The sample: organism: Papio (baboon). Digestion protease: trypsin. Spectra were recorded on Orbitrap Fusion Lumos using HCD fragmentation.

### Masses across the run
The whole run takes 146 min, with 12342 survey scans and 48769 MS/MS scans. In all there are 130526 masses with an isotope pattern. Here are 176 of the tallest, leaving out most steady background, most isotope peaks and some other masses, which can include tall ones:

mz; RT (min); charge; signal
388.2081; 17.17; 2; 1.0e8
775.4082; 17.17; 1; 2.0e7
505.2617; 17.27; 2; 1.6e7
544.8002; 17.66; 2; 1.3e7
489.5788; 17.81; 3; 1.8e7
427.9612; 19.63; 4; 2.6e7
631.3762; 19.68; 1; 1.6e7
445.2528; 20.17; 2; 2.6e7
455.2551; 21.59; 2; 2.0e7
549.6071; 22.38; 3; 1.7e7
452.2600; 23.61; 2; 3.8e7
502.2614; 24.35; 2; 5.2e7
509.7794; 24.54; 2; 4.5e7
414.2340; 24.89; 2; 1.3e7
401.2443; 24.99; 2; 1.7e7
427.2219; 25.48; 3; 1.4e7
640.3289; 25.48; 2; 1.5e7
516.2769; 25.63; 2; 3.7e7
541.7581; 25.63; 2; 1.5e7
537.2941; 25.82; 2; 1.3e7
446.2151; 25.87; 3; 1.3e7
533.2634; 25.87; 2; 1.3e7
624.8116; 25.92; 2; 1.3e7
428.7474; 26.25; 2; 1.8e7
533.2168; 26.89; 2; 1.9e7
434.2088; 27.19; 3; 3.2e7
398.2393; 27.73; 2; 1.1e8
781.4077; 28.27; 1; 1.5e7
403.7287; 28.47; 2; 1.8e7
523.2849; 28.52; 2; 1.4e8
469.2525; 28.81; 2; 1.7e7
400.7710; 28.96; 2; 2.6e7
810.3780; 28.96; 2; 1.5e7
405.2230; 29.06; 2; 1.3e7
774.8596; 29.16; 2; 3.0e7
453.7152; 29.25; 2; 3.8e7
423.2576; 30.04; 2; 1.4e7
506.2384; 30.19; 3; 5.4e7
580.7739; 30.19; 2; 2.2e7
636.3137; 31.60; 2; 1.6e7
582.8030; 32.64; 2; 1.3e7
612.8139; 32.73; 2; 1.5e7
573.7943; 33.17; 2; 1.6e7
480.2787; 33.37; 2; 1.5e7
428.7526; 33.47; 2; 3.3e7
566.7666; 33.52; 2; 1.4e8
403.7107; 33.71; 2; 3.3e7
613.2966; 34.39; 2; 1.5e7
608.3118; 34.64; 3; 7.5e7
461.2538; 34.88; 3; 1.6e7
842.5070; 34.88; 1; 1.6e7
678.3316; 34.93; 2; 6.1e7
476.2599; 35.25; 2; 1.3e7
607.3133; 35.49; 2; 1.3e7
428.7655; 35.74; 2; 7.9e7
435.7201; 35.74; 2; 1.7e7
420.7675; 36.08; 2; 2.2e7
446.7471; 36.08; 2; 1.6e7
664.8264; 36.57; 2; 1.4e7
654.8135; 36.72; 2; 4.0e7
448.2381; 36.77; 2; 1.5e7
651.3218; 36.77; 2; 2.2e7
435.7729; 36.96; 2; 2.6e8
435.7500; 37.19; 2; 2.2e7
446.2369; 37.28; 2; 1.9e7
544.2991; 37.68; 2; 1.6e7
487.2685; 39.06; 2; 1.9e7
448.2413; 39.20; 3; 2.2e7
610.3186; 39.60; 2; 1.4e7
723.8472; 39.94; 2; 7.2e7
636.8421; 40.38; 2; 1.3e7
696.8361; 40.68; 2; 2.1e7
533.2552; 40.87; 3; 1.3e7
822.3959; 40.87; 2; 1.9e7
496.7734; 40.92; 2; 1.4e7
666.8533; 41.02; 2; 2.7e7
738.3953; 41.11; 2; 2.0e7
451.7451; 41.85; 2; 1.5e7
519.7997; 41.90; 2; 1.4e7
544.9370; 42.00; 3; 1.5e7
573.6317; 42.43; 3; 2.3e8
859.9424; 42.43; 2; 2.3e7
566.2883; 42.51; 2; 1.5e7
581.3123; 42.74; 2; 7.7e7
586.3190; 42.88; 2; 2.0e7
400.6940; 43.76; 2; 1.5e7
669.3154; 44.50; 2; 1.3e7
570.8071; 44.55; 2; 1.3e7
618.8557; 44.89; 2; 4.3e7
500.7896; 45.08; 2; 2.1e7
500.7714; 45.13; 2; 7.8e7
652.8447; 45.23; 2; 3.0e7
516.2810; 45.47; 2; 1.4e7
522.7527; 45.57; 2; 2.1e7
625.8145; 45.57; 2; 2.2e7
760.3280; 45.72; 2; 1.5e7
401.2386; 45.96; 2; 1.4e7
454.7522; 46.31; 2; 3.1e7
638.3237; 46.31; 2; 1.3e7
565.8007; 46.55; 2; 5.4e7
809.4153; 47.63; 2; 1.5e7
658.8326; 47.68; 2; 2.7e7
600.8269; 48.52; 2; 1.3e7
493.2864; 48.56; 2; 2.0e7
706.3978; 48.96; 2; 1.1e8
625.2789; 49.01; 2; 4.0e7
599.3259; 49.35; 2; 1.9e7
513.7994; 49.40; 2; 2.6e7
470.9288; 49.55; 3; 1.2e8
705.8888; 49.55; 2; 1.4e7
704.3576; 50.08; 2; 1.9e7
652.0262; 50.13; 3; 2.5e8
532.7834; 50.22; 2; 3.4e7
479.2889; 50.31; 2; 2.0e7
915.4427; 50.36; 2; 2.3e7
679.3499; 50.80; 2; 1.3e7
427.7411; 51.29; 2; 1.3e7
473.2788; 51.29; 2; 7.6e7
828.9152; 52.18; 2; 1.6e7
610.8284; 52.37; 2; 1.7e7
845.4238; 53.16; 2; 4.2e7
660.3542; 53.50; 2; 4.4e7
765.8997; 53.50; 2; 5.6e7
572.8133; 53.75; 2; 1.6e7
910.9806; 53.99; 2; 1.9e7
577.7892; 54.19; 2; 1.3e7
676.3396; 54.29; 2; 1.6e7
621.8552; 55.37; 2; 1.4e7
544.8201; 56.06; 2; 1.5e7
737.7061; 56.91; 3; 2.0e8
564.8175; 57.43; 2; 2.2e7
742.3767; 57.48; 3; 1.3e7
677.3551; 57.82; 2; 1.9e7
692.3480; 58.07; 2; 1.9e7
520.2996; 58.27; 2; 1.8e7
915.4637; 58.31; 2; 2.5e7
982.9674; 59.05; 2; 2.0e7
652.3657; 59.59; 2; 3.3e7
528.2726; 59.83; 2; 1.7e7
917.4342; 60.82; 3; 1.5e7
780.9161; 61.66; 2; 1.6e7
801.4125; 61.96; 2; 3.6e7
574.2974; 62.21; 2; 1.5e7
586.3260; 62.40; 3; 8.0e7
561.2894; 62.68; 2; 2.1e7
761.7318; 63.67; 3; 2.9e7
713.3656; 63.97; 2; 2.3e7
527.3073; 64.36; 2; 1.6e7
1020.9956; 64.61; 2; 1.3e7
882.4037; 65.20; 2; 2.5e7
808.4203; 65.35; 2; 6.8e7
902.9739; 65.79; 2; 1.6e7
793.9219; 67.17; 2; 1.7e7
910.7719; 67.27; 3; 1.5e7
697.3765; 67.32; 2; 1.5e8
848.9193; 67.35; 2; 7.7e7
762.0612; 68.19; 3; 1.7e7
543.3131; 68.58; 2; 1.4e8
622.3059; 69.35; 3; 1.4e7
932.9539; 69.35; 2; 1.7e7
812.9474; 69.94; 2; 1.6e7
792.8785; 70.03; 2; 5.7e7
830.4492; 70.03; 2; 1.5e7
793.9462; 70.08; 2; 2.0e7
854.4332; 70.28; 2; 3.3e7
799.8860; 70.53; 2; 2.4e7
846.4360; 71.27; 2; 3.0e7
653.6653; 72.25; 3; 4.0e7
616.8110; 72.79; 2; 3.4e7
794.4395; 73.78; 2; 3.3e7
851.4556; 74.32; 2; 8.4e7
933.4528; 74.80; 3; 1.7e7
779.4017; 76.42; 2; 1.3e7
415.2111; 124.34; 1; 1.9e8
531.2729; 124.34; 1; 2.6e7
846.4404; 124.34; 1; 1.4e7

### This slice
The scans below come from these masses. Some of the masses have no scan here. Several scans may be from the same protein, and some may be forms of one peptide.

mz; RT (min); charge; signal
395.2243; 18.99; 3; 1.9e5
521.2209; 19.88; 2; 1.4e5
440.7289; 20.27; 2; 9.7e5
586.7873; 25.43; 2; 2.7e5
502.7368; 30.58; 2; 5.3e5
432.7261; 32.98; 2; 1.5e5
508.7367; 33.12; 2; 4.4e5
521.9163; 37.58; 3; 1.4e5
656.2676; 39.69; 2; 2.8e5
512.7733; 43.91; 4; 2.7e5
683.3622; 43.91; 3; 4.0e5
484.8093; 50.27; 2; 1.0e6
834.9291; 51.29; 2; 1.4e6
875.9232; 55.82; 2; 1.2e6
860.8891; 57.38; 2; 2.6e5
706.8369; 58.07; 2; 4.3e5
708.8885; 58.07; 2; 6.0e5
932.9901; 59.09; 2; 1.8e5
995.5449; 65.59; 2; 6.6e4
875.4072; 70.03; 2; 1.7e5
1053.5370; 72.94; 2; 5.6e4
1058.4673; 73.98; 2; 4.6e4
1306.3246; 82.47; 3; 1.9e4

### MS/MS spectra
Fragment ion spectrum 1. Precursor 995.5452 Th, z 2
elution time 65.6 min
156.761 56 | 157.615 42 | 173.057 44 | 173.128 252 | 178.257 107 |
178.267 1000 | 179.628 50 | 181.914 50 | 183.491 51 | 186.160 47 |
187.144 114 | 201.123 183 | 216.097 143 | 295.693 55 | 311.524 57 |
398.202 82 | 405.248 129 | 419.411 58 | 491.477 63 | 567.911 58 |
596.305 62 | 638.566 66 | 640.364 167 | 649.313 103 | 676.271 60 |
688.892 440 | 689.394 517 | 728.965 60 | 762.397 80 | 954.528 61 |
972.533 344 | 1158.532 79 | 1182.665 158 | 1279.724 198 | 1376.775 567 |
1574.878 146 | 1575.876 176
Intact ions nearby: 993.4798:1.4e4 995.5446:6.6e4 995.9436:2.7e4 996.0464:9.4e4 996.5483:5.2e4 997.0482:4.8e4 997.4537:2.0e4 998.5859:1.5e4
Marked peaks: y6 at 649.313, y7 +L at 762.397, y9 +PI at 972.533, y11 +PI at 1182.665, y12 +P at 1279.724, y12 2+ at 640.364, y13 +P at 1376.775, y13 2+ at 688.892, y15 +PT at 1574.878, b2 +SL at 201.123, y9-H2O at 954.528, b4-H2O at 398.202, b6-H2O at 596.305, a2 at 173.128, internal-SQ at 216.097, internal-PPPI at 405.248, y13 2+ 13C at 689.394, y15 13C at 1575.876
Proposed peptides: {"SLSQPTPPPIPILSQSEAK": "90%"}

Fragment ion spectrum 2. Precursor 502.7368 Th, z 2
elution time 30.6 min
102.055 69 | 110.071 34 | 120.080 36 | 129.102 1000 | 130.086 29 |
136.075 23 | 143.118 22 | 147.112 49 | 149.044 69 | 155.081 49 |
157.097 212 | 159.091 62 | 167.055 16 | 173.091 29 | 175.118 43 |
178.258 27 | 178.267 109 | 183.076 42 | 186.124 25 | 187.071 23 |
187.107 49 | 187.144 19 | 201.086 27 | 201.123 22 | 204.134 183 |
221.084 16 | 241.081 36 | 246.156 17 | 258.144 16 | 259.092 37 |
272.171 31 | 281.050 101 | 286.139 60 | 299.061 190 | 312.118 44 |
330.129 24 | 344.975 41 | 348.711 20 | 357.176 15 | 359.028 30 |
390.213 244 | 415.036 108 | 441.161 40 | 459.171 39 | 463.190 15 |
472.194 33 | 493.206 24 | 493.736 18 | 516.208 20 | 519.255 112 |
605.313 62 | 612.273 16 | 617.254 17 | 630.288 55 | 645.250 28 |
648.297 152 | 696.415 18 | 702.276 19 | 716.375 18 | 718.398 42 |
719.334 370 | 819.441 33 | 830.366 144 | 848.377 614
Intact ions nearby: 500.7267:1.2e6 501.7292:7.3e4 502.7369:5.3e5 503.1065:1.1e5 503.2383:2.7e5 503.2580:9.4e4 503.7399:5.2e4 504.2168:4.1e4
Marked peaks: y1 +K at 147.112, y2 +G at 204.134, y3 +W at 390.213, y4 +E at 519.255, y5 +E at 648.297, y6 +A at 719.334, y7 +E at 848.377, b2 +GV at 157.097, b3 +E at 286.139, b4 +A at 357.176, y1-NH3 at 130.086, y2-H2O at 186.124, y2-NH3 at 187.107, y5-H2O at 630.288, y7-H2O at 830.366, a2 at 129.102, a3 at 258.144, precursor-H2O 2+ at 493.736, internal-EA-CO at 173.091, internal-EA-H2O at 183.076, internal-EA at 201.086, internal-EE-H2O at 241.081, internal-EE at 259.092, internal-EAE-H2O at 312.118, internal-EAE at 330.129, internal-EAEE at 459.171, internal-AEEW at 516.208, imm. E at 102.055, imm. W at 159.091
Proposed peptides: {"GVEAEEWGK": "99%"}

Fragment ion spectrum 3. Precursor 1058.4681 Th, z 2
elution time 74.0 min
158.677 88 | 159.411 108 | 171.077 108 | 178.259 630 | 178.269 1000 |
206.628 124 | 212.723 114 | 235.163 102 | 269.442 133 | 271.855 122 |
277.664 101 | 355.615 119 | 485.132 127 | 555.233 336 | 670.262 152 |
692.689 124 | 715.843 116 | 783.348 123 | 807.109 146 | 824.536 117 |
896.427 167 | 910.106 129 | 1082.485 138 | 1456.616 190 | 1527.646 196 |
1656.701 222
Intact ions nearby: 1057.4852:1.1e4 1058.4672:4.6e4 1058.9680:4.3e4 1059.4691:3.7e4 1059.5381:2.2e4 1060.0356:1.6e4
Marked peaks: y4 at 555.233, y5 +D at 670.262, y6 +I at 783.348, y7 +L at 896.427, y9 +AD at 1082.485, y12 +ENM at 1456.616, y13 +A at 1527.646, y14 +E at 1656.701, b2-H2O at 171.077
Proposed peptides: {"TSSLAEAENMADLIDGYC[+57.0215]R": "90%"}

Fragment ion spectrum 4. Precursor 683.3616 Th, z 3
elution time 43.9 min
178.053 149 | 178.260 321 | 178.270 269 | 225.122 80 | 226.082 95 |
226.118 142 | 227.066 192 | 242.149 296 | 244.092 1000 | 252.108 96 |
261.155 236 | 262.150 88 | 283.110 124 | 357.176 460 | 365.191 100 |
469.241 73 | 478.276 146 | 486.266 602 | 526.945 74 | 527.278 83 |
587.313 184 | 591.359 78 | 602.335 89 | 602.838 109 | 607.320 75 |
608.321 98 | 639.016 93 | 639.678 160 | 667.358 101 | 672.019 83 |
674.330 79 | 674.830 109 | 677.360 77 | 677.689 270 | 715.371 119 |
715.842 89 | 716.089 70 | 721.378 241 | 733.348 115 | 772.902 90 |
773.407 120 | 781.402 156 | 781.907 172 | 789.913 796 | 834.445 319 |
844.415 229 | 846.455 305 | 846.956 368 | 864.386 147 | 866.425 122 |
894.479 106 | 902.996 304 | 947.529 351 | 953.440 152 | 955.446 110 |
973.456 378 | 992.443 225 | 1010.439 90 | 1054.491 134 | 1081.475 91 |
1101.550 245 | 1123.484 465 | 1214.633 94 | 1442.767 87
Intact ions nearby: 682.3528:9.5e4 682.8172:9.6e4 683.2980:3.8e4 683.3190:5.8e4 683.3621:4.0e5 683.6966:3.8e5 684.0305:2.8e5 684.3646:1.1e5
Marked peaks: y2 +NK at 261.155, y4 +PQ at 486.266, y5 +T at 587.313, y6 +Q at 715.371, y7 +E at 844.415, y8 +E at 973.456, y9 +K at 1101.550, y10 +L at 1214.633, y12 2+ +NL at 721.378, y13 2+ +H at 789.913, y14 2+ +I at 846.455, y15 2+ +L at 902.996, y15 3+ at 602.335, b2 +DQ at 244.092, b3 +L at 357.176, b5 +IH at 607.320, b7 +NL at 834.445, b8 +L at 947.529, b10 2+ +KE at 602.838, b11 2+ +E at 667.358, b13 2+ +QT at 781.907, y4-NH3 at 469.241, y8-H2O at 955.446, y13-NH3 2+ at 781.402, b2-H2O at 226.082, b2-NH3 at 227.066, b13-H2O 2+ at 772.902, precursor-H2O 3+ at 677.360, precursor-NH3 3+ at 677.689, internal-PQ at 226.118, internal-QL at 242.149, internal-HN at 252.108, internal-IHN at 365.191, internal-LIHN at 478.276, b13-H2O 2+ 13C at 773.407, y14 2+ 13C at 846.956
Proposed peptides: {"DQLIHNLLKEEQTPQNK": "99%"}

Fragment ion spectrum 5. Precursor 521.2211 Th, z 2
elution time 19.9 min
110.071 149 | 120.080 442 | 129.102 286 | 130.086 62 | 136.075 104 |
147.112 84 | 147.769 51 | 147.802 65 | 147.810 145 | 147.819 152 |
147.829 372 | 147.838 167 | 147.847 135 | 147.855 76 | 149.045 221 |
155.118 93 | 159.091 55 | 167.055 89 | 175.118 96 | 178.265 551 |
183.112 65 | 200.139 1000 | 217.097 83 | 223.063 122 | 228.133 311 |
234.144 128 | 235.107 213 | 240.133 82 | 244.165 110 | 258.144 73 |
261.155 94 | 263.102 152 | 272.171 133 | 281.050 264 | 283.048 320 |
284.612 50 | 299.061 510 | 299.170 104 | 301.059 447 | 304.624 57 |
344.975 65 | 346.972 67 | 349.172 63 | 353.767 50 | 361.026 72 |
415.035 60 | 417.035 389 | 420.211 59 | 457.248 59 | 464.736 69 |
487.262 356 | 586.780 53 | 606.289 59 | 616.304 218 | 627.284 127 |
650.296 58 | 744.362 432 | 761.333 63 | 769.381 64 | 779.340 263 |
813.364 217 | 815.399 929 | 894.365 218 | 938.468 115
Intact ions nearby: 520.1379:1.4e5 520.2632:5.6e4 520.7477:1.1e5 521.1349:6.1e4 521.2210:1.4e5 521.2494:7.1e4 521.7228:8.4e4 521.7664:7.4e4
Marked peaks: y1 +K at 147.112, y2 +S at 234.144, y3 +N[+0.9840] at 349.172, y4 +A at 420.211, y6 +ET at 650.296, y7 +E at 779.340, y8 +D at 894.365, b2 +FD at 263.102, y1-H2O at 129.102, y1-NH3 at 130.086, y7-H2O at 761.333, a2 at 235.107, imm. F at 120.080
Proposed peptides: {"FDEETAN[+0.9840]SK": "98%"}

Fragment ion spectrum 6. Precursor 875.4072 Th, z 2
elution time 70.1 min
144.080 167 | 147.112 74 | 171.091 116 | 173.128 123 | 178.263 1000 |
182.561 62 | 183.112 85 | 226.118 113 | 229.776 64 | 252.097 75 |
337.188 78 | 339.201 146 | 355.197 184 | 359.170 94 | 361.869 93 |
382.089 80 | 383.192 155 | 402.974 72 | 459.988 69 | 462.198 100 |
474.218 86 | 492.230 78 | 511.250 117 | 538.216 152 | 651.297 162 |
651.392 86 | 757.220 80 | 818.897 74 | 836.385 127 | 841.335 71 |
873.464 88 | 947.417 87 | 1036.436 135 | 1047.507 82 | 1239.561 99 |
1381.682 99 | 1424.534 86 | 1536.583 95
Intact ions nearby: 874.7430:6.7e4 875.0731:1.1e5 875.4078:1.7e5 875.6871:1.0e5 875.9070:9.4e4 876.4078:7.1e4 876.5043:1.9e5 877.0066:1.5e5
Marked peaks: y1 +K at 147.112, y4 +DM[+15.9949]E at 538.216, y5 +I at 651.297, y7 +NA at 836.385, y10 +QFQ at 1239.561, b4 at 383.192, b5 +Q at 511.250, y4-CH4SO at 474.218, y8-NH3 at 947.417, y9-CH4SO at 1047.507, b3-H2O at 252.097, a4 at 355.197
Proposed peptides: {"[-17.0265]-QASIQQFQNAIDM[+15.9949]EK": "90%"}

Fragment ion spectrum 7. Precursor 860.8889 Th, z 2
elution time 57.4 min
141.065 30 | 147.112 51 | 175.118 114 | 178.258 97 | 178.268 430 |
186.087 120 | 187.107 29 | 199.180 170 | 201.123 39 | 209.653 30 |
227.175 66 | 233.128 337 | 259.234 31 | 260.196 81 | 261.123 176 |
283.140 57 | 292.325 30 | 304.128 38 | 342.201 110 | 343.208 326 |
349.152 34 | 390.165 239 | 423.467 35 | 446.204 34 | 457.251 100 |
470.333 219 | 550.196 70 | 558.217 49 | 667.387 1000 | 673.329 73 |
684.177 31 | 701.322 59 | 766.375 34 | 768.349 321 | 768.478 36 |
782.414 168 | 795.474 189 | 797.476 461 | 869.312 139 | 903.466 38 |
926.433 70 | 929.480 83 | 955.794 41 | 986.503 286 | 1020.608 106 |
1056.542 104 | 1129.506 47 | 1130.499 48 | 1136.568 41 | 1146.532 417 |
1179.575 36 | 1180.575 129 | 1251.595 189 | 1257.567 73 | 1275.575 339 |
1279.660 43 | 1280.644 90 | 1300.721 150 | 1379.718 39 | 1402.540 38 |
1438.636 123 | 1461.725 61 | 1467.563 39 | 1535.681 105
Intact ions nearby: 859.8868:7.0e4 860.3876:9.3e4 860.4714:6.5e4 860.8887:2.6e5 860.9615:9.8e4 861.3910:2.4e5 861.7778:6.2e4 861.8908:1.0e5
Marked peaks: y1 +R at 175.118, y3 +PA at 343.208, y4 +N at 457.251, y6 +PL at 667.387, y7 +D at 782.414, y8 +F at 929.480, y9 +G at 986.503, y10 +C[+57.0215] at 1146.532, y11 +E at 1275.575, y12 +Y at 1438.636, y13 +P at 1535.681, y13 2+ at 768.349, b2 +AN at 186.087, b3 +P at 283.140, b4 +Y at 446.204, y10-NH3 at 1129.506, y11-H2O at 1257.567, b5-NH3 at 558.217, internal-PY-CO at 233.128, internal-PY at 261.123, internal-PYE at 390.165, internal-PYEC[+57.0215] at 550.196
Proposed peptides: {"ANPYEC[+57.0215]GFDPLNPAR": "99%"}

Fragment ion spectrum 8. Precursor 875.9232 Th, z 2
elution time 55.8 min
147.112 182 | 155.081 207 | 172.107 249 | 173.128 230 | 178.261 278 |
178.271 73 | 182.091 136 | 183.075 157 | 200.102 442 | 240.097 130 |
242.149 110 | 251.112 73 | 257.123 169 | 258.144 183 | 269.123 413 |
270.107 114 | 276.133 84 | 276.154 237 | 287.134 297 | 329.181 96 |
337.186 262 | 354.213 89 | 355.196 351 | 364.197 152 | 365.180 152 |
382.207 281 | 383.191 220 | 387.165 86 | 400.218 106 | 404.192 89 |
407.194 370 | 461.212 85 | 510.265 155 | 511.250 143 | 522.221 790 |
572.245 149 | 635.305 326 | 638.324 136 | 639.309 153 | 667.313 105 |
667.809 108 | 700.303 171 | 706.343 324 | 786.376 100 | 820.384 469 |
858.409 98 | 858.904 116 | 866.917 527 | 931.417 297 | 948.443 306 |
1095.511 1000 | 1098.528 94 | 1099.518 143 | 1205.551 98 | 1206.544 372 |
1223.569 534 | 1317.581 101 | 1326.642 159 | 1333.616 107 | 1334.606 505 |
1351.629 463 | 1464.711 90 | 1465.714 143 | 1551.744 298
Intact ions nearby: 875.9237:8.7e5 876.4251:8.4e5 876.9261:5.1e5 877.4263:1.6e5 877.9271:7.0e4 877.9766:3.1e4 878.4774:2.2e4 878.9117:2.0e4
Marked peaks: y1 +K at 147.112, y2 +E at 276.154, y3 +M at 407.194, y4 +D at 522.221, y5 +I at 635.305, y6 +A at 706.343, y7 +N at 820.384, y8 +Q at 948.443, y9 +F at 1095.511, y10 +Q at 1223.569, y11 +Q at 1351.629, y12 +I at 1464.711, y13 +S at 1551.744, b2 +QA at 200.102, b3 +S at 287.134, b4 +I at 400.218, y2-H2O at 258.144, y8-NH3 at 931.417, y10-H2O at 1205.551, y10-NH3 at 1206.544, y11-H2O at 1333.616, y11-NH3 at 1334.606, y11-H2O 2+ at 667.313, y11-NH3 2+ at 667.809, b2-H2O at 182.091, b2-NH3 at 183.075, b3-H2O at 269.123, b3-NH3 at 270.107, b4-H2O at 382.207, b4-NH3 at 383.191, b5-H2O at 510.265, b5-NH3 at 511.250, b6-H2O at 638.324, b6-NH3 at 639.309, b7-NH3 at 786.376, b10-H2O at 1098.528, b10-NH3 at 1099.518, b12-H2O at 1326.642, a2 at 172.107, precursor-H2O 2+ at 866.917, internal-IQ at 242.149, internal-QQ at 257.123, internal-QF at 276.133, internal-SIQ at 329.181, internal-QQF at 404.192, internal-FQNA at 461.212, y12 13C at 1465.714
Proposed peptides: {"QASIQQFQNAIDMEK": "99%"}

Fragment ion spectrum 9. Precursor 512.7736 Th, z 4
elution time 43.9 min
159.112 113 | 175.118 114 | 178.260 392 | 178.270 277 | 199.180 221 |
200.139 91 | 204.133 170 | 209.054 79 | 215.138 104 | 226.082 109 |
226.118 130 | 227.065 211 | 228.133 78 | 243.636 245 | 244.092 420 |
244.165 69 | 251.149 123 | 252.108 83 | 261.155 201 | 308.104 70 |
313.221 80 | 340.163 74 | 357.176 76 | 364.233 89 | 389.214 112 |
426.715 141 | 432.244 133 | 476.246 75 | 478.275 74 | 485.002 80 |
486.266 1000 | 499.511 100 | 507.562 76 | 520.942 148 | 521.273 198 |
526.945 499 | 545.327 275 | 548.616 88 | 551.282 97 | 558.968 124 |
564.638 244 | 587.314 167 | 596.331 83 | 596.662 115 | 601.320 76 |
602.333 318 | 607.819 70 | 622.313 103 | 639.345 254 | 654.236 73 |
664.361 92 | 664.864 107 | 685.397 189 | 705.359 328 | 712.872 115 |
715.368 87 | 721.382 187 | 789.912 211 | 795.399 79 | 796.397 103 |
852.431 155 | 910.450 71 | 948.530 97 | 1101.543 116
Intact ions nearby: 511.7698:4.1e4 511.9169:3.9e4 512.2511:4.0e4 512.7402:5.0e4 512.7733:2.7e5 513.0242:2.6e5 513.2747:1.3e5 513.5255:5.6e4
Same neutral mass as scan 4, in a different charge state and at about the same time. Shared peaks include that scan's y2, y4, y5, y6, y9, y12 2+, y13 2+ and y15 3+.
Marked peaks: y2 +NK at 261.155, y3 +Q at 389.214, y4 +P at 486.266, y4 2+ at 243.636, y5 +T at 587.314, y6 +Q at 715.368, y9 +KEE at 1101.543, y9 2+ at 551.282, y10 2+ +L at 607.819, y11 2+ +L at 664.361, y12 2+ +N at 721.382, y13 2+ +H at 789.912, y13 3+ at 526.945, y14 3+ +I at 564.638, y15 3+ +L at 602.333, b2 +DQ at 244.092, b3 +L at 357.176, y12-NH3 2+ at 712.872, b2-H2O at 226.082, b2-NH3 at 227.065, internal-NL-CO at 200.139, internal-PQ at 226.118, internal-NL at 228.133, internal-IH at 251.149, internal-HN at 252.108, internal-PQN at 340.163, internal-LIH at 364.233, internal-LIHN at 478.275, y11 2+ 13C at 664.864
Proposed peptides: {"DQLIHNLLKEEQTPQNK": "99%"}

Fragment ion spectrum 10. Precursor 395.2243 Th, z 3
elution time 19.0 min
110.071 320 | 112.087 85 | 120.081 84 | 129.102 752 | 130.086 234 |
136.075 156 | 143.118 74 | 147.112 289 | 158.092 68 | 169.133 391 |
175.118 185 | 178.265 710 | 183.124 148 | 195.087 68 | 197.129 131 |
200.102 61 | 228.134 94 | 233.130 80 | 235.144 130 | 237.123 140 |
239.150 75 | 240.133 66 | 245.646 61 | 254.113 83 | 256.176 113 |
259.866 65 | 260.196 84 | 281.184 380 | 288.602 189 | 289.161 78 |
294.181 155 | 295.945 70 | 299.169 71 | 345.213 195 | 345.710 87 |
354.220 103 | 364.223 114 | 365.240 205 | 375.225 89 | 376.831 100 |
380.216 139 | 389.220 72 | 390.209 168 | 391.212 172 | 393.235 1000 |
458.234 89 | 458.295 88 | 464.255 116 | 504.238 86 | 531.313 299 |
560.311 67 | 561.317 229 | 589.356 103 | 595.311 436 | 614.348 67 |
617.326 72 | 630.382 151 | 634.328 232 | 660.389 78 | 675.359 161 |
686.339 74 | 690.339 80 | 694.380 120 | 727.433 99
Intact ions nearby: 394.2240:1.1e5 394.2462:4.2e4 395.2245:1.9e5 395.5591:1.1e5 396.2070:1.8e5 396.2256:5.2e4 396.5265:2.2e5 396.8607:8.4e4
Marked peaks: y1 +K at 147.112, y2 +I at 260.196, y5 +STM[+15.9949] at 595.311, y6 +V at 694.380, b2 +RV at 256.176, b3 +H at 393.235, b4 2+ +P at 245.646, b5 +V at 589.356, b7 2+ +ST at 389.220, y1-H2O at 129.102, y1-NH3 at 130.086, y3-NH3 at 390.209, y5-CH4SO at 531.313, y6-CH4SO at 630.382, y7-CH4SO at 727.433, b2-NH3 at 239.150, b2-NH3 2+ at 120.081, b3-H2O at 375.225, b7-H2O 2+ at 380.216, a3 at 365.240, imm. H at 110.071, imm. R-NH3 at 112.087
Proposed peptides: {"RVHPVSTM[+15.9949]IK": "99%"}

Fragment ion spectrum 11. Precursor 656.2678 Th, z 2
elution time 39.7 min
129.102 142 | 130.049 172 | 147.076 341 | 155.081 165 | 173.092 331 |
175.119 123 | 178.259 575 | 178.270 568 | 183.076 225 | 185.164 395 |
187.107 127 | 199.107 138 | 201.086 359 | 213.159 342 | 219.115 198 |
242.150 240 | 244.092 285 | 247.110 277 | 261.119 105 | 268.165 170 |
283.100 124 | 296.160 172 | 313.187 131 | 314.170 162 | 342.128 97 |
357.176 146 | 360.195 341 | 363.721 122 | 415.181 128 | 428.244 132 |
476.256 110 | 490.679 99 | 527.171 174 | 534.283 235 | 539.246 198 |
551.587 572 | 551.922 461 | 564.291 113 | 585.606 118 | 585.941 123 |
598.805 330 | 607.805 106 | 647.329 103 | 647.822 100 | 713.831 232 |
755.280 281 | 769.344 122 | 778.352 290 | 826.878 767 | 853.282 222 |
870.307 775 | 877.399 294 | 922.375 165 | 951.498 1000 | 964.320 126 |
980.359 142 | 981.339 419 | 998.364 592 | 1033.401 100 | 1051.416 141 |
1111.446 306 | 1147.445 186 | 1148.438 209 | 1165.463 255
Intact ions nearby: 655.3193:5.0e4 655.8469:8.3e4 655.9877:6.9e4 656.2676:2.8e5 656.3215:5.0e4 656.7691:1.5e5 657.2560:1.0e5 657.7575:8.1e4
Marked peaks: y1 +Q at 147.076, y2 +N at 261.119, y4 +DE[+21.9819] at 527.171, y6 +VE at 755.280, y7 +D at 870.307, y8 +Q at 998.364, y9 +L at 1111.446, b2 +EA at 201.086, b3 +L at 314.170, b9 at 1051.416, b10 +N at 1165.463, y1-NH3 at 130.049, y2-NH3 at 244.092, y7-NH3 at 853.282, y8-H2O at 980.359, y8-NH3 at 981.339, b2-H2O at 183.076, b3-H2O at 296.160, b5-H2O at 539.246, b9-H2O at 1033.401, b10-H2O at 1147.445, b10-NH3 at 1148.438, a2 at 173.092, internal-ALQ at 313.187, internal-LQD at 357.176
Proposed peptides: {"EALQDVEDENQ, carrying a sodium ion in place of a proton (+21.982 Da) at an undetermined site": "90%"}

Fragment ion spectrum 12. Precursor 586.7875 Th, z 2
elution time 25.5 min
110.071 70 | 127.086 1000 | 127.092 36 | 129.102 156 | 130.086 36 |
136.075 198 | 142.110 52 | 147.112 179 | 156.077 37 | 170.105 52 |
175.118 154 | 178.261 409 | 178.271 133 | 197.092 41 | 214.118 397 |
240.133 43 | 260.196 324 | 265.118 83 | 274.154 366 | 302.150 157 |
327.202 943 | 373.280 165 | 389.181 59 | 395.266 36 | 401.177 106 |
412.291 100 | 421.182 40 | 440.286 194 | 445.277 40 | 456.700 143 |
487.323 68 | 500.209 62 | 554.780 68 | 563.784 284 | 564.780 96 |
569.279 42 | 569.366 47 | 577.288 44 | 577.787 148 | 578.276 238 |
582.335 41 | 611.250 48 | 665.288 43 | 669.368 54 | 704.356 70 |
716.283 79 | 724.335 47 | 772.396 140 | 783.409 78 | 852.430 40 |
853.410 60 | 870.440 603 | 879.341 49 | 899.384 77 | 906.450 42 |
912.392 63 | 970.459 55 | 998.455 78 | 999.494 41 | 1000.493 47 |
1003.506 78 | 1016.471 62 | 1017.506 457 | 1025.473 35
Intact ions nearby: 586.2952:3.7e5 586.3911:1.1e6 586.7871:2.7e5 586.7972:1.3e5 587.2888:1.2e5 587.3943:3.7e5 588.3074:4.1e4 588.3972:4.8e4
Marked peaks: y1 +R at 175.118, y6 at 772.396, y8 +ED at 1016.471, b3 +RED at 401.177, b5 +YT at 665.288, b7 +YA at 899.384, b8 +V at 998.455, a8 at 970.459, precursor-H2O 2+ at 577.787, precursor-NH3 2+ at 578.276, imm. Y at 136.075
Proposed peptides: {"REDYTYAVR": "90%"}

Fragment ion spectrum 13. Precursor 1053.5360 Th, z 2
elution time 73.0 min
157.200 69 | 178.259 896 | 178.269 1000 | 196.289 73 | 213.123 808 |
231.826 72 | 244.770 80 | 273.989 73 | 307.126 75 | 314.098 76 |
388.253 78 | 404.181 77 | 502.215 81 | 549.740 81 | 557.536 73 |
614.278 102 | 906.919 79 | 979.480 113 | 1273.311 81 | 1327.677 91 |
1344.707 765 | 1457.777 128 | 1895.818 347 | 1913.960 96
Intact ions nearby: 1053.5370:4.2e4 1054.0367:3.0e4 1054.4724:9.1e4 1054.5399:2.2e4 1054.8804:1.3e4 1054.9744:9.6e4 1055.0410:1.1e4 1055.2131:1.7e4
Marked peaks: y13 at 1344.707, y14 +I at 1457.777, b5 at 502.215, y13-NH3 at 1327.677, b3-H2O at 314.098, b19-H2O at 1913.960
Proposed peptides: {"ESDVAFIPTSGLSGENLITR": "60%", "anything else": "40%"}

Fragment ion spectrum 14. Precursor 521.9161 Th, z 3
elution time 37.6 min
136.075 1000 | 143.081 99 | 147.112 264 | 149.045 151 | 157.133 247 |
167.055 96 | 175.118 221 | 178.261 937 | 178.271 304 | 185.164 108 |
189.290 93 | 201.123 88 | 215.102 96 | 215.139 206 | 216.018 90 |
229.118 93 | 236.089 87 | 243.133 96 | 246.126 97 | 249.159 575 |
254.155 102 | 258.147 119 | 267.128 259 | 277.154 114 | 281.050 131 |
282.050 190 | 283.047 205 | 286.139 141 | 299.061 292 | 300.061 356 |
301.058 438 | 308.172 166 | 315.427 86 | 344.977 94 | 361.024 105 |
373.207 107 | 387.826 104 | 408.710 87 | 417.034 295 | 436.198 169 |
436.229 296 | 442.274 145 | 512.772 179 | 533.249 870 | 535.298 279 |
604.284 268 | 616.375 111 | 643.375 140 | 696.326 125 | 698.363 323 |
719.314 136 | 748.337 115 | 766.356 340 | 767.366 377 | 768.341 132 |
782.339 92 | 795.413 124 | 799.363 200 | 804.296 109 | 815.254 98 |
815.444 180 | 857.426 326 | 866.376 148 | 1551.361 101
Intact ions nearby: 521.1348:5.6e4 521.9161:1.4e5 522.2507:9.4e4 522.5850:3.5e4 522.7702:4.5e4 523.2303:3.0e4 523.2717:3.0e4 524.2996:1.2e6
Marked peaks: y1 +R at 175.118, y3 +TC[+57.0215] at 436.198, y4 +P at 533.249, y4 2+ at 267.128, y5 +A at 604.284, y6 +D at 719.314, y7 +F at 866.376, b2 +LH[+57.0215] at 308.172, b3 +Q at 436.229, b4 +V at 535.298, b5 +Y at 698.363, imm. Y at 136.075
Proposed peptides: {"LH[+57.0215]QVYFDAPTC[+57.0215]R": "40%", "[+57.0215]-LHQVYFDAPTC[+57.0215]R": "35%", "anything else": "25%"}

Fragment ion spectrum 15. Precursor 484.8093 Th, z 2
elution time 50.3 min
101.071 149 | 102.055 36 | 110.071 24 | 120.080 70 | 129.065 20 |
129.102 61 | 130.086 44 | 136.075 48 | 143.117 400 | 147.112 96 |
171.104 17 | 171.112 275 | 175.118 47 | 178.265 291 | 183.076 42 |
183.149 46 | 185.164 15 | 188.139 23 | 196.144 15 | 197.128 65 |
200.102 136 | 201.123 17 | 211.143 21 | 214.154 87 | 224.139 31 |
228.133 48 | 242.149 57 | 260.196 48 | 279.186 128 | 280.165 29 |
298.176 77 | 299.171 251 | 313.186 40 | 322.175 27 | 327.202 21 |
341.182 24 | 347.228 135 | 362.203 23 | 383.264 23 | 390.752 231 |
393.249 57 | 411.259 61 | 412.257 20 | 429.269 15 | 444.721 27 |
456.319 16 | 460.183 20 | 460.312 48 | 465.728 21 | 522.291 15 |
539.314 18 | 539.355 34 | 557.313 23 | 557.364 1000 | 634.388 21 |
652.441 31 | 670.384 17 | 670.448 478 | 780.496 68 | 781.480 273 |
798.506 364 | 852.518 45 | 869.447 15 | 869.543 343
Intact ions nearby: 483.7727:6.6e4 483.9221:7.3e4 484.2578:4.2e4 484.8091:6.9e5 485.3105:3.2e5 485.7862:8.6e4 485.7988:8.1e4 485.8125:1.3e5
Marked peaks: y1 +K at 147.112, y2 +L at 260.196, y3 +S at 347.228, y4 +L at 460.312, y5 +P at 557.364, y5 2+ at 279.186, y6 +L at 670.448, y7 +Q at 798.506, y8 +A at 869.543, b2 +VA at 171.112, b3 +Q at 299.171, b4 +L at 412.257, y1-H2O at 129.102, y1-NH3 at 130.086, y5-H2O at 539.355, y6-H2O at 652.441, y7-H2O at 780.496, y7-NH3 at 781.480, y7-H2O 2+ at 390.752, y8-NH3 at 852.518, a2 at 143.117, internal-LP-CO at 183.149, internal-AQ at 200.102, internal-LS at 201.123, internal-LP at 211.143, internal-QL-CO at 214.154, internal-QL at 242.149, internal-PLS-H2O at 280.165, internal-PLS at 298.176, internal-AQL at 313.186, internal-LPLS at 411.259, imm. Q at 101.071
Proposed peptides: {"VAQLPLSLK": "99%"}

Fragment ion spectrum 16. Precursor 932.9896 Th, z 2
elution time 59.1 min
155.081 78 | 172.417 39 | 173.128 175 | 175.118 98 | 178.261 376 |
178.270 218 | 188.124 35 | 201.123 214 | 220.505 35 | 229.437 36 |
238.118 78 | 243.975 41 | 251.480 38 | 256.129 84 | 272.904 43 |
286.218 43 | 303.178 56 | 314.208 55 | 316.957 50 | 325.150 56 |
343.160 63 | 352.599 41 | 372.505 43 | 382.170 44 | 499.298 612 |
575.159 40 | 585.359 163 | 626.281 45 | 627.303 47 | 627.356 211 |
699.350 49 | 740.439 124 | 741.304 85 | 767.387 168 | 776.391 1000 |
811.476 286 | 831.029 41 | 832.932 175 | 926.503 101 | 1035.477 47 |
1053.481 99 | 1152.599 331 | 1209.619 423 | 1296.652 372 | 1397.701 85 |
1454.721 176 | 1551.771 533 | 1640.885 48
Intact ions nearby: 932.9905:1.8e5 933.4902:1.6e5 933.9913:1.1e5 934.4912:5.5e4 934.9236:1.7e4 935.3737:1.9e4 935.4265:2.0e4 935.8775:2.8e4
Marked peaks: y1 +R at 175.118, y2 +Q at 303.178, y4 +PV at 499.298, y5 +Q at 627.356, y6 +L at 740.439, y7 +A at 811.476, y8 +D at 926.503, y10 +PE at 1152.599, y11 +G at 1209.619, y12 +S at 1296.652, y13 +T at 1397.701, y13 2+ at 699.350, y14 +G at 1454.721, y15 +P at 1551.771, y15 2+ at 776.391, y16 2+ +L at 832.932, b2 +SL at 201.123, b3 +L at 314.208, y15-H2O 2+ at 767.387, a2 at 173.128, internal-PG at 155.081, internal-PGT-H2O at 238.118, internal-PGT at 256.129, internal-PGTS at 343.160
Proposed peptides: {"SLLPGTSGPEDALQPVQR": "99%"}

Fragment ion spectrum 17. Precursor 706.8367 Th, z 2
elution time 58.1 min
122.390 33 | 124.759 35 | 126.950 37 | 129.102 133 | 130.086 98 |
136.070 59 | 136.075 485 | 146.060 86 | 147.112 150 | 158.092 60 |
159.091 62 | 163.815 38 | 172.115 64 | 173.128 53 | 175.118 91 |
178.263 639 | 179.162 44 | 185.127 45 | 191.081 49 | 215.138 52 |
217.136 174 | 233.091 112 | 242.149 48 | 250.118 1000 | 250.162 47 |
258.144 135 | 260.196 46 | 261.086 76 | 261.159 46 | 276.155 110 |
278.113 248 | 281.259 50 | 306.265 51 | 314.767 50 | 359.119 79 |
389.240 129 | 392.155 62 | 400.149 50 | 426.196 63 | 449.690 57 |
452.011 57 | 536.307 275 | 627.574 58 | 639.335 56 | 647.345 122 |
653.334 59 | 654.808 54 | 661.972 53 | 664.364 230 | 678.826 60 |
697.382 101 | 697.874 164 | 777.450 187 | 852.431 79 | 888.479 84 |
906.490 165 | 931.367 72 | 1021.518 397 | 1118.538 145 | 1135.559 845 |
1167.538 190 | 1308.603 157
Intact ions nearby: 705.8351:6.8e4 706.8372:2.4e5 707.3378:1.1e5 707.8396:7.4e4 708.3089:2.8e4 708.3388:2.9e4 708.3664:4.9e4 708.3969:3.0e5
Marked peaks: y1 +K at 147.112, y2 +E at 276.155, y3 +L at 389.240, y4 +F at 536.307, y5 +Q at 664.364, y6 +L at 777.450, y7 +E at 906.490, y8 +D at 1021.518, y9 +N at 1135.559, b2 +NY at 278.113, b3 +N at 392.155, y1-H2O at 129.102, y1-NH3 at 130.086, y2-H2O at 258.144, y5-NH3 at 647.345, y7-H2O at 888.479, y9-NH3 at 1118.538, b2-NH3 at 261.086, a2 at 250.118, internal-LQ at 242.149, internal-FL at 261.159, internal-NDE at 359.119, imm. Y at 136.075
Proposed peptides: {"NYNDELQFLEK": "99%"}

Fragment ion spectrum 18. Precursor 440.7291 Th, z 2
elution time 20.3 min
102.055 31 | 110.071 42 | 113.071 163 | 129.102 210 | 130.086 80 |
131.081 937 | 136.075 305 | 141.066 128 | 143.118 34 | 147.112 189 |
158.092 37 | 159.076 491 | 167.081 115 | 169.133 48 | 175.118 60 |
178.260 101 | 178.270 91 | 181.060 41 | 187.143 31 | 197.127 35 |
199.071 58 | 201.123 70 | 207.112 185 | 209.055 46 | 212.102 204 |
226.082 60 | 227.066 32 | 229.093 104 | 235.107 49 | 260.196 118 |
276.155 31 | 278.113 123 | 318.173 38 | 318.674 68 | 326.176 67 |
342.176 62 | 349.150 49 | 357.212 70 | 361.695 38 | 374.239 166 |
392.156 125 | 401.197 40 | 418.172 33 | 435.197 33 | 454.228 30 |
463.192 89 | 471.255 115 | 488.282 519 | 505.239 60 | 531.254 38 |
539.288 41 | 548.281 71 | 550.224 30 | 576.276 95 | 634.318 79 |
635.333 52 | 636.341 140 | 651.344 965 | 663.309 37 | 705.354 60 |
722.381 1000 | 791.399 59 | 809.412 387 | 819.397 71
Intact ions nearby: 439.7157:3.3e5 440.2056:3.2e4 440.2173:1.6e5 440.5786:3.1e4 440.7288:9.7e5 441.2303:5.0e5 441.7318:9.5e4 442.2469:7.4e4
Marked peaks: y1 +K at 147.112, y2 +L at 260.196, y3 +N at 374.239, y4 +N at 488.282, y5 +Y at 651.344, y5 2+ at 326.176, y6 +A at 722.381, y6 2+ at 361.695, y7 +S at 809.412, b2 +AS at 159.076, y1-H2O at 129.102, y1-NH3 at 130.086, y3-NH3 at 357.212, y4-NH3 at 471.255, y5-NH3 at 634.318, y6-NH3 at 705.354, y7-H2O at 791.399, b2-H2O at 141.066, b3-H2O at 212.102, a2 at 131.081, internal-AY-CO at 207.112, internal-NN at 229.093, internal-AY at 235.107, internal-YN at 278.113, internal-NNL at 342.176, internal-AYN at 349.150, internal-YNN at 392.156, internal-AYNN at 463.192, internal-YNNL at 505.239, imm. Y at 136.075
Proposed peptides: {"ASAYNNLK": "99%"}

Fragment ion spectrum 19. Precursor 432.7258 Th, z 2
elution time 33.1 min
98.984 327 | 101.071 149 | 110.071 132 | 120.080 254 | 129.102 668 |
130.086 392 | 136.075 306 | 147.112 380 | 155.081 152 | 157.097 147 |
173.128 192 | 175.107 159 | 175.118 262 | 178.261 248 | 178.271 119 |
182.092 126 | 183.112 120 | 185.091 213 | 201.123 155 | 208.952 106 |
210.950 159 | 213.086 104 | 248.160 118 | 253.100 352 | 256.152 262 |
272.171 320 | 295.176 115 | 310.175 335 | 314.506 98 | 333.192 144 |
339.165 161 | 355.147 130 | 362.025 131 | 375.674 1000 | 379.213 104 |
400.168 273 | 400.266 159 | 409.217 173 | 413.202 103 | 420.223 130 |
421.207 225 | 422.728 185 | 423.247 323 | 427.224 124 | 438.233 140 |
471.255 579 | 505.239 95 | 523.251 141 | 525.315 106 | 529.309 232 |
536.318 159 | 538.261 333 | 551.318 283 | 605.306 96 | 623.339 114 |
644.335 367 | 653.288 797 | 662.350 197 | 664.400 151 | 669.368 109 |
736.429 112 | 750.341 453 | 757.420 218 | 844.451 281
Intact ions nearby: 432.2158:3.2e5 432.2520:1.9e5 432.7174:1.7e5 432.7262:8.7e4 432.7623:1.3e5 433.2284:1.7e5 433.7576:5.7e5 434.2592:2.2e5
Marked peaks: y1 +K at 147.112, y2 +W at 333.192, y5 +SLE at 662.350, y1-H2O at 129.102, y1-NH3 at 130.086, y5-H2O at 644.335, b2-H2O at 185.091, a2 at 175.107
Proposed peptides: {"TTSLEWK": "85%", "anything else": "15%"}
Further peaks fit a co-eluting peptide: LPDESFR/2 at m/z 432.22, with y1 at 175.118, y3 at 409.217, y4 at 538.261, y5 at 653.288, y6 at 750.341

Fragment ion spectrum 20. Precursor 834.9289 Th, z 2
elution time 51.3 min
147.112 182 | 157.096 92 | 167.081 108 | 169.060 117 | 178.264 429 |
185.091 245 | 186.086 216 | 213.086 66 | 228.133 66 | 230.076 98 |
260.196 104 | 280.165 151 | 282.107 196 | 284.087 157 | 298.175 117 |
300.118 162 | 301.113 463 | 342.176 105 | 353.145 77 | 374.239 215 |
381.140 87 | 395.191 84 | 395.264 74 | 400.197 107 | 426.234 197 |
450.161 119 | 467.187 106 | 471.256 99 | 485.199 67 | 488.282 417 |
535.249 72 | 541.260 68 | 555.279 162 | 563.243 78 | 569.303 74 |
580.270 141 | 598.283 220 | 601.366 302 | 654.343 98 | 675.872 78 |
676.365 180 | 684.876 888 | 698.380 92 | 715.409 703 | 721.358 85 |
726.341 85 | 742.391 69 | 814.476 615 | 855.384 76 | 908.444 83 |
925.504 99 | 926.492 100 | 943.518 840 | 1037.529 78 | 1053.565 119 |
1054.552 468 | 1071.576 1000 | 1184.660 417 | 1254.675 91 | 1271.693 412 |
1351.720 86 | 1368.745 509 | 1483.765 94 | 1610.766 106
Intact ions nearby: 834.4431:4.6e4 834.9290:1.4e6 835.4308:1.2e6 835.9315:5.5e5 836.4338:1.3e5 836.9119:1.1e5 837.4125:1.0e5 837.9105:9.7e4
Marked peaks: y1 +K at 147.112, y2 +I at 260.196, y3 +N at 374.239, y4 +N at 488.282, y5 +L at 601.366, y6 +N at 715.409, y7 +V at 814.476, y8 +E at 943.518, y9 +Q at 1071.576, y10 +L at 1184.660, y11 +S at 1271.693, y12 +P at 1368.745, y12 2+ at 684.876, y13 +D at 1483.765, y13 2+ at 742.391, b2 +AN at 186.086, b3 +D at 301.113, b5 +PS at 485.199, b6 +L at 598.283, b7 +Q at 726.341, b8 +E at 855.384, y4-NH3 at 471.256, y6-NH3 at 698.380, y8-H2O at 925.504, y8-NH3 at 926.492, y9-H2O at 1053.565, y9-NH3 at 1054.552, y11-NH3 at 1254.675, y12-NH3 at 1351.720, y12-H2O 2+ at 675.872, y12-NH3 2+ at 676.365, b2-NH3 at 169.060, b3-NH3 at 284.087, b4-NH3 at 381.140, b5-H2O at 467.187, b6-H2O at 580.270, internal-PS-CO at 157.096, internal-PS-H2O at 167.081, internal-PS at 185.091, internal-DP at 213.086, internal-NL at 228.133, internal-ND at 230.076, internal-PSL-H2O at 280.165, internal-DPS-H2O at 282.107, internal-PSL at 298.175, internal-DPS at 300.118, internal-NLN at 342.176, internal-PSLQ at 426.234, internal-PSLQE at 555.279, internal-PSLQEV at 654.343
Proposed peptides: {"ANDPSLQEVNLNNIK": "99%"}

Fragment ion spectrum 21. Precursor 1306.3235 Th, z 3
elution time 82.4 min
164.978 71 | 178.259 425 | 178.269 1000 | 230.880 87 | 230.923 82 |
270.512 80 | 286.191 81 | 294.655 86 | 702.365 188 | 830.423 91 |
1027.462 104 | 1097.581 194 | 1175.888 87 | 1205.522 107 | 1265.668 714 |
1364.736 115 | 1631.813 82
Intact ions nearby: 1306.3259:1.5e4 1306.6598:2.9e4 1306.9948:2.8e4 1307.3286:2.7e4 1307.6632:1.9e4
Marked peaks: y6 at 702.365, y7 +Q at 830.423, y10 +PAV at 1097.581, y12 +PA at 1265.668, y13 +V at 1364.736, b11 at 1027.462
Proposed peptides: {"[-17.0265]-QKGDTPASSTAPTEAAQIISAAGDTLSVPAPAVQPEESLK": "60%", "anything else": "40%"}

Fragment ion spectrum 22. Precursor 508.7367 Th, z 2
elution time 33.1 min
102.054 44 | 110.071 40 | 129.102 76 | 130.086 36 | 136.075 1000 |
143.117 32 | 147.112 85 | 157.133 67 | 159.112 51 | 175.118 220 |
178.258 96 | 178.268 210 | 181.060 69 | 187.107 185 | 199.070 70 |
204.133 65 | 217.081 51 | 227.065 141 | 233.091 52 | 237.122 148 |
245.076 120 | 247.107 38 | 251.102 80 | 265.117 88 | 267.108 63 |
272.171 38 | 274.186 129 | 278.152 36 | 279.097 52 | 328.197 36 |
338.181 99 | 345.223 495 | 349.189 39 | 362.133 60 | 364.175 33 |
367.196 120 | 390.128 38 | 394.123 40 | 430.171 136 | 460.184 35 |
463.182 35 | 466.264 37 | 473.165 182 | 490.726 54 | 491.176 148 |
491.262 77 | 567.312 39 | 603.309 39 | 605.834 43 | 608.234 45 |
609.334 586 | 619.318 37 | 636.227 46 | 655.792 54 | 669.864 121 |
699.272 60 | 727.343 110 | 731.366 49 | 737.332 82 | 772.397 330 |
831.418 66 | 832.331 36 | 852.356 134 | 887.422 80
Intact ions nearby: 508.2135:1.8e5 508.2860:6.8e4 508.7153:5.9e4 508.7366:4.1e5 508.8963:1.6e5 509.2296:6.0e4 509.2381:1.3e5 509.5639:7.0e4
Against scan 12, this peptide measures about 156.10 Da lighter. Recurring here: scan 12's y1 and y6. Moved by the same mass: scan 12's b3 to 245.076 (b2 here).
Marked peaks: y1 +R at 175.118, y2 +V at 274.186, y3 +A at 345.223, y5 +TY at 609.334, y6 +Y at 772.397, y7 +D at 887.422, b2 +ED at 245.076, y3-NH3 at 328.197, y4-NH3 at 491.262, b2-H2O at 227.065, b3-H2O at 390.128, b4-H2O at 491.176, a1 at 102.054, a2 at 217.081, internal-YT-CO at 237.122, internal-YT-H2O at 247.107, internal-YT at 265.117, imm. Y at 136.075
Proposed peptides: {"EDYTYAVR": "99%"}
Further peaks fit a co-eluting peptide: YDDMAAAMK/2 at m/z 508.21, with y1 at 147.112, y2 at 278.152, b2 at 279.097, y3 at 349.189, b3 at 394.123, y7 at 737.332, y8 at 852.356

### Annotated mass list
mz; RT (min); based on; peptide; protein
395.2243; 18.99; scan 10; RVHPVSTM[+15.9949]IK; LDHA
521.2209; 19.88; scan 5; FDEETAN[+0.9840]SK; TMOD2
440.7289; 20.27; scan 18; ASAYNNLK; ATP6V1C1
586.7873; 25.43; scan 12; REDYTYAVR; NDUFC2
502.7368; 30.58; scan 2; GVEAEEWGK; DNM1L
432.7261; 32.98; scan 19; TTSLEWK; AKAP12
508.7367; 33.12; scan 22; EDYTYAVR; NDUFC2
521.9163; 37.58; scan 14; LH[+57.0215]QVYFDAPTC[+57.0215]R (only a guess); SYP, if the peptide is right
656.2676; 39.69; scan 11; EALQDVEDENQ, carrying a sodium ion in place of a proton (+21.982 Da) at an undetermined site; YWHAE
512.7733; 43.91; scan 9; DQLIHNLLKEEQTPQNK; LDHA
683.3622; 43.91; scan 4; DQLIHNLLKEEQTPQNK; LDHA
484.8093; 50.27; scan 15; VAQLPLSLK; NPTXR
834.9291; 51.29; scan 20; ANDPSLQEVNLNNIK; TMOD2
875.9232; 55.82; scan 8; QASIQQFQNAIDMEK; ATP5PB
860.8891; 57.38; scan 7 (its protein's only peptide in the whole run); ANPYEC[+57.0215]GFDPLNPAR; ND3 (rests on one peptide)
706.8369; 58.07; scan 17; NYNDELQFLEK; RTCB
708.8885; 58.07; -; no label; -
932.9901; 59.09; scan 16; SLLPGTSGPEDALQPVQR; AKAP12
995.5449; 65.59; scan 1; SLSQPTPPPIPILSQSEAK; MACF1
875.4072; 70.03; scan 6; [-17.0265]-QASIQQFQNAIDM[+15.9949]EK; ATP5PB
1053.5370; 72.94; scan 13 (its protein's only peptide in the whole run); ESDVAFIPTSGLSGENLITR (uncertain); HBS1L, if the peptide is right (rests on one peptide)
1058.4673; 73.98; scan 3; TSSLAEAENMADLIDGYC[+57.0215]R; PTK2B
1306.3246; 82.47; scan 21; [-17.0265]-QKGDTPASSTAPTEAAQIISAAGDTLSVPAPAVQPEESLK (uncertain); IMMT, if the peptide is right

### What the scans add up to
- Scans 4, 9 and 10: 2 peptides of L-lactate dehydrogenase (LDHA, A0A2I3LGL2, Papio anubis). These scans cover residues 35-51 and 298-307 of its 361 residues.
- Scans 5 and 20: 2 peptides of Tropomodulin 2 (TMOD2, A0A096NM39, Papio anubis). These scans cover residues 149-157 and 194-208 of its 351 residues.
- Scans 12 and 22: 2 peptides of NADH dehydrogenase [ubiquinone] 1 subunit C2 (NDUFC2, A0A096MW31, Papio anubis). These scans cover residues 77-85 of its 119 residues.
- Scans 16 and 19: 2 peptides of A-kinase anchoring protein 12 (AKAP12, A0A2I3LMR5, Papio anubis). These scans cover residues 949-966 and 1400-1406 of its 1678 residues.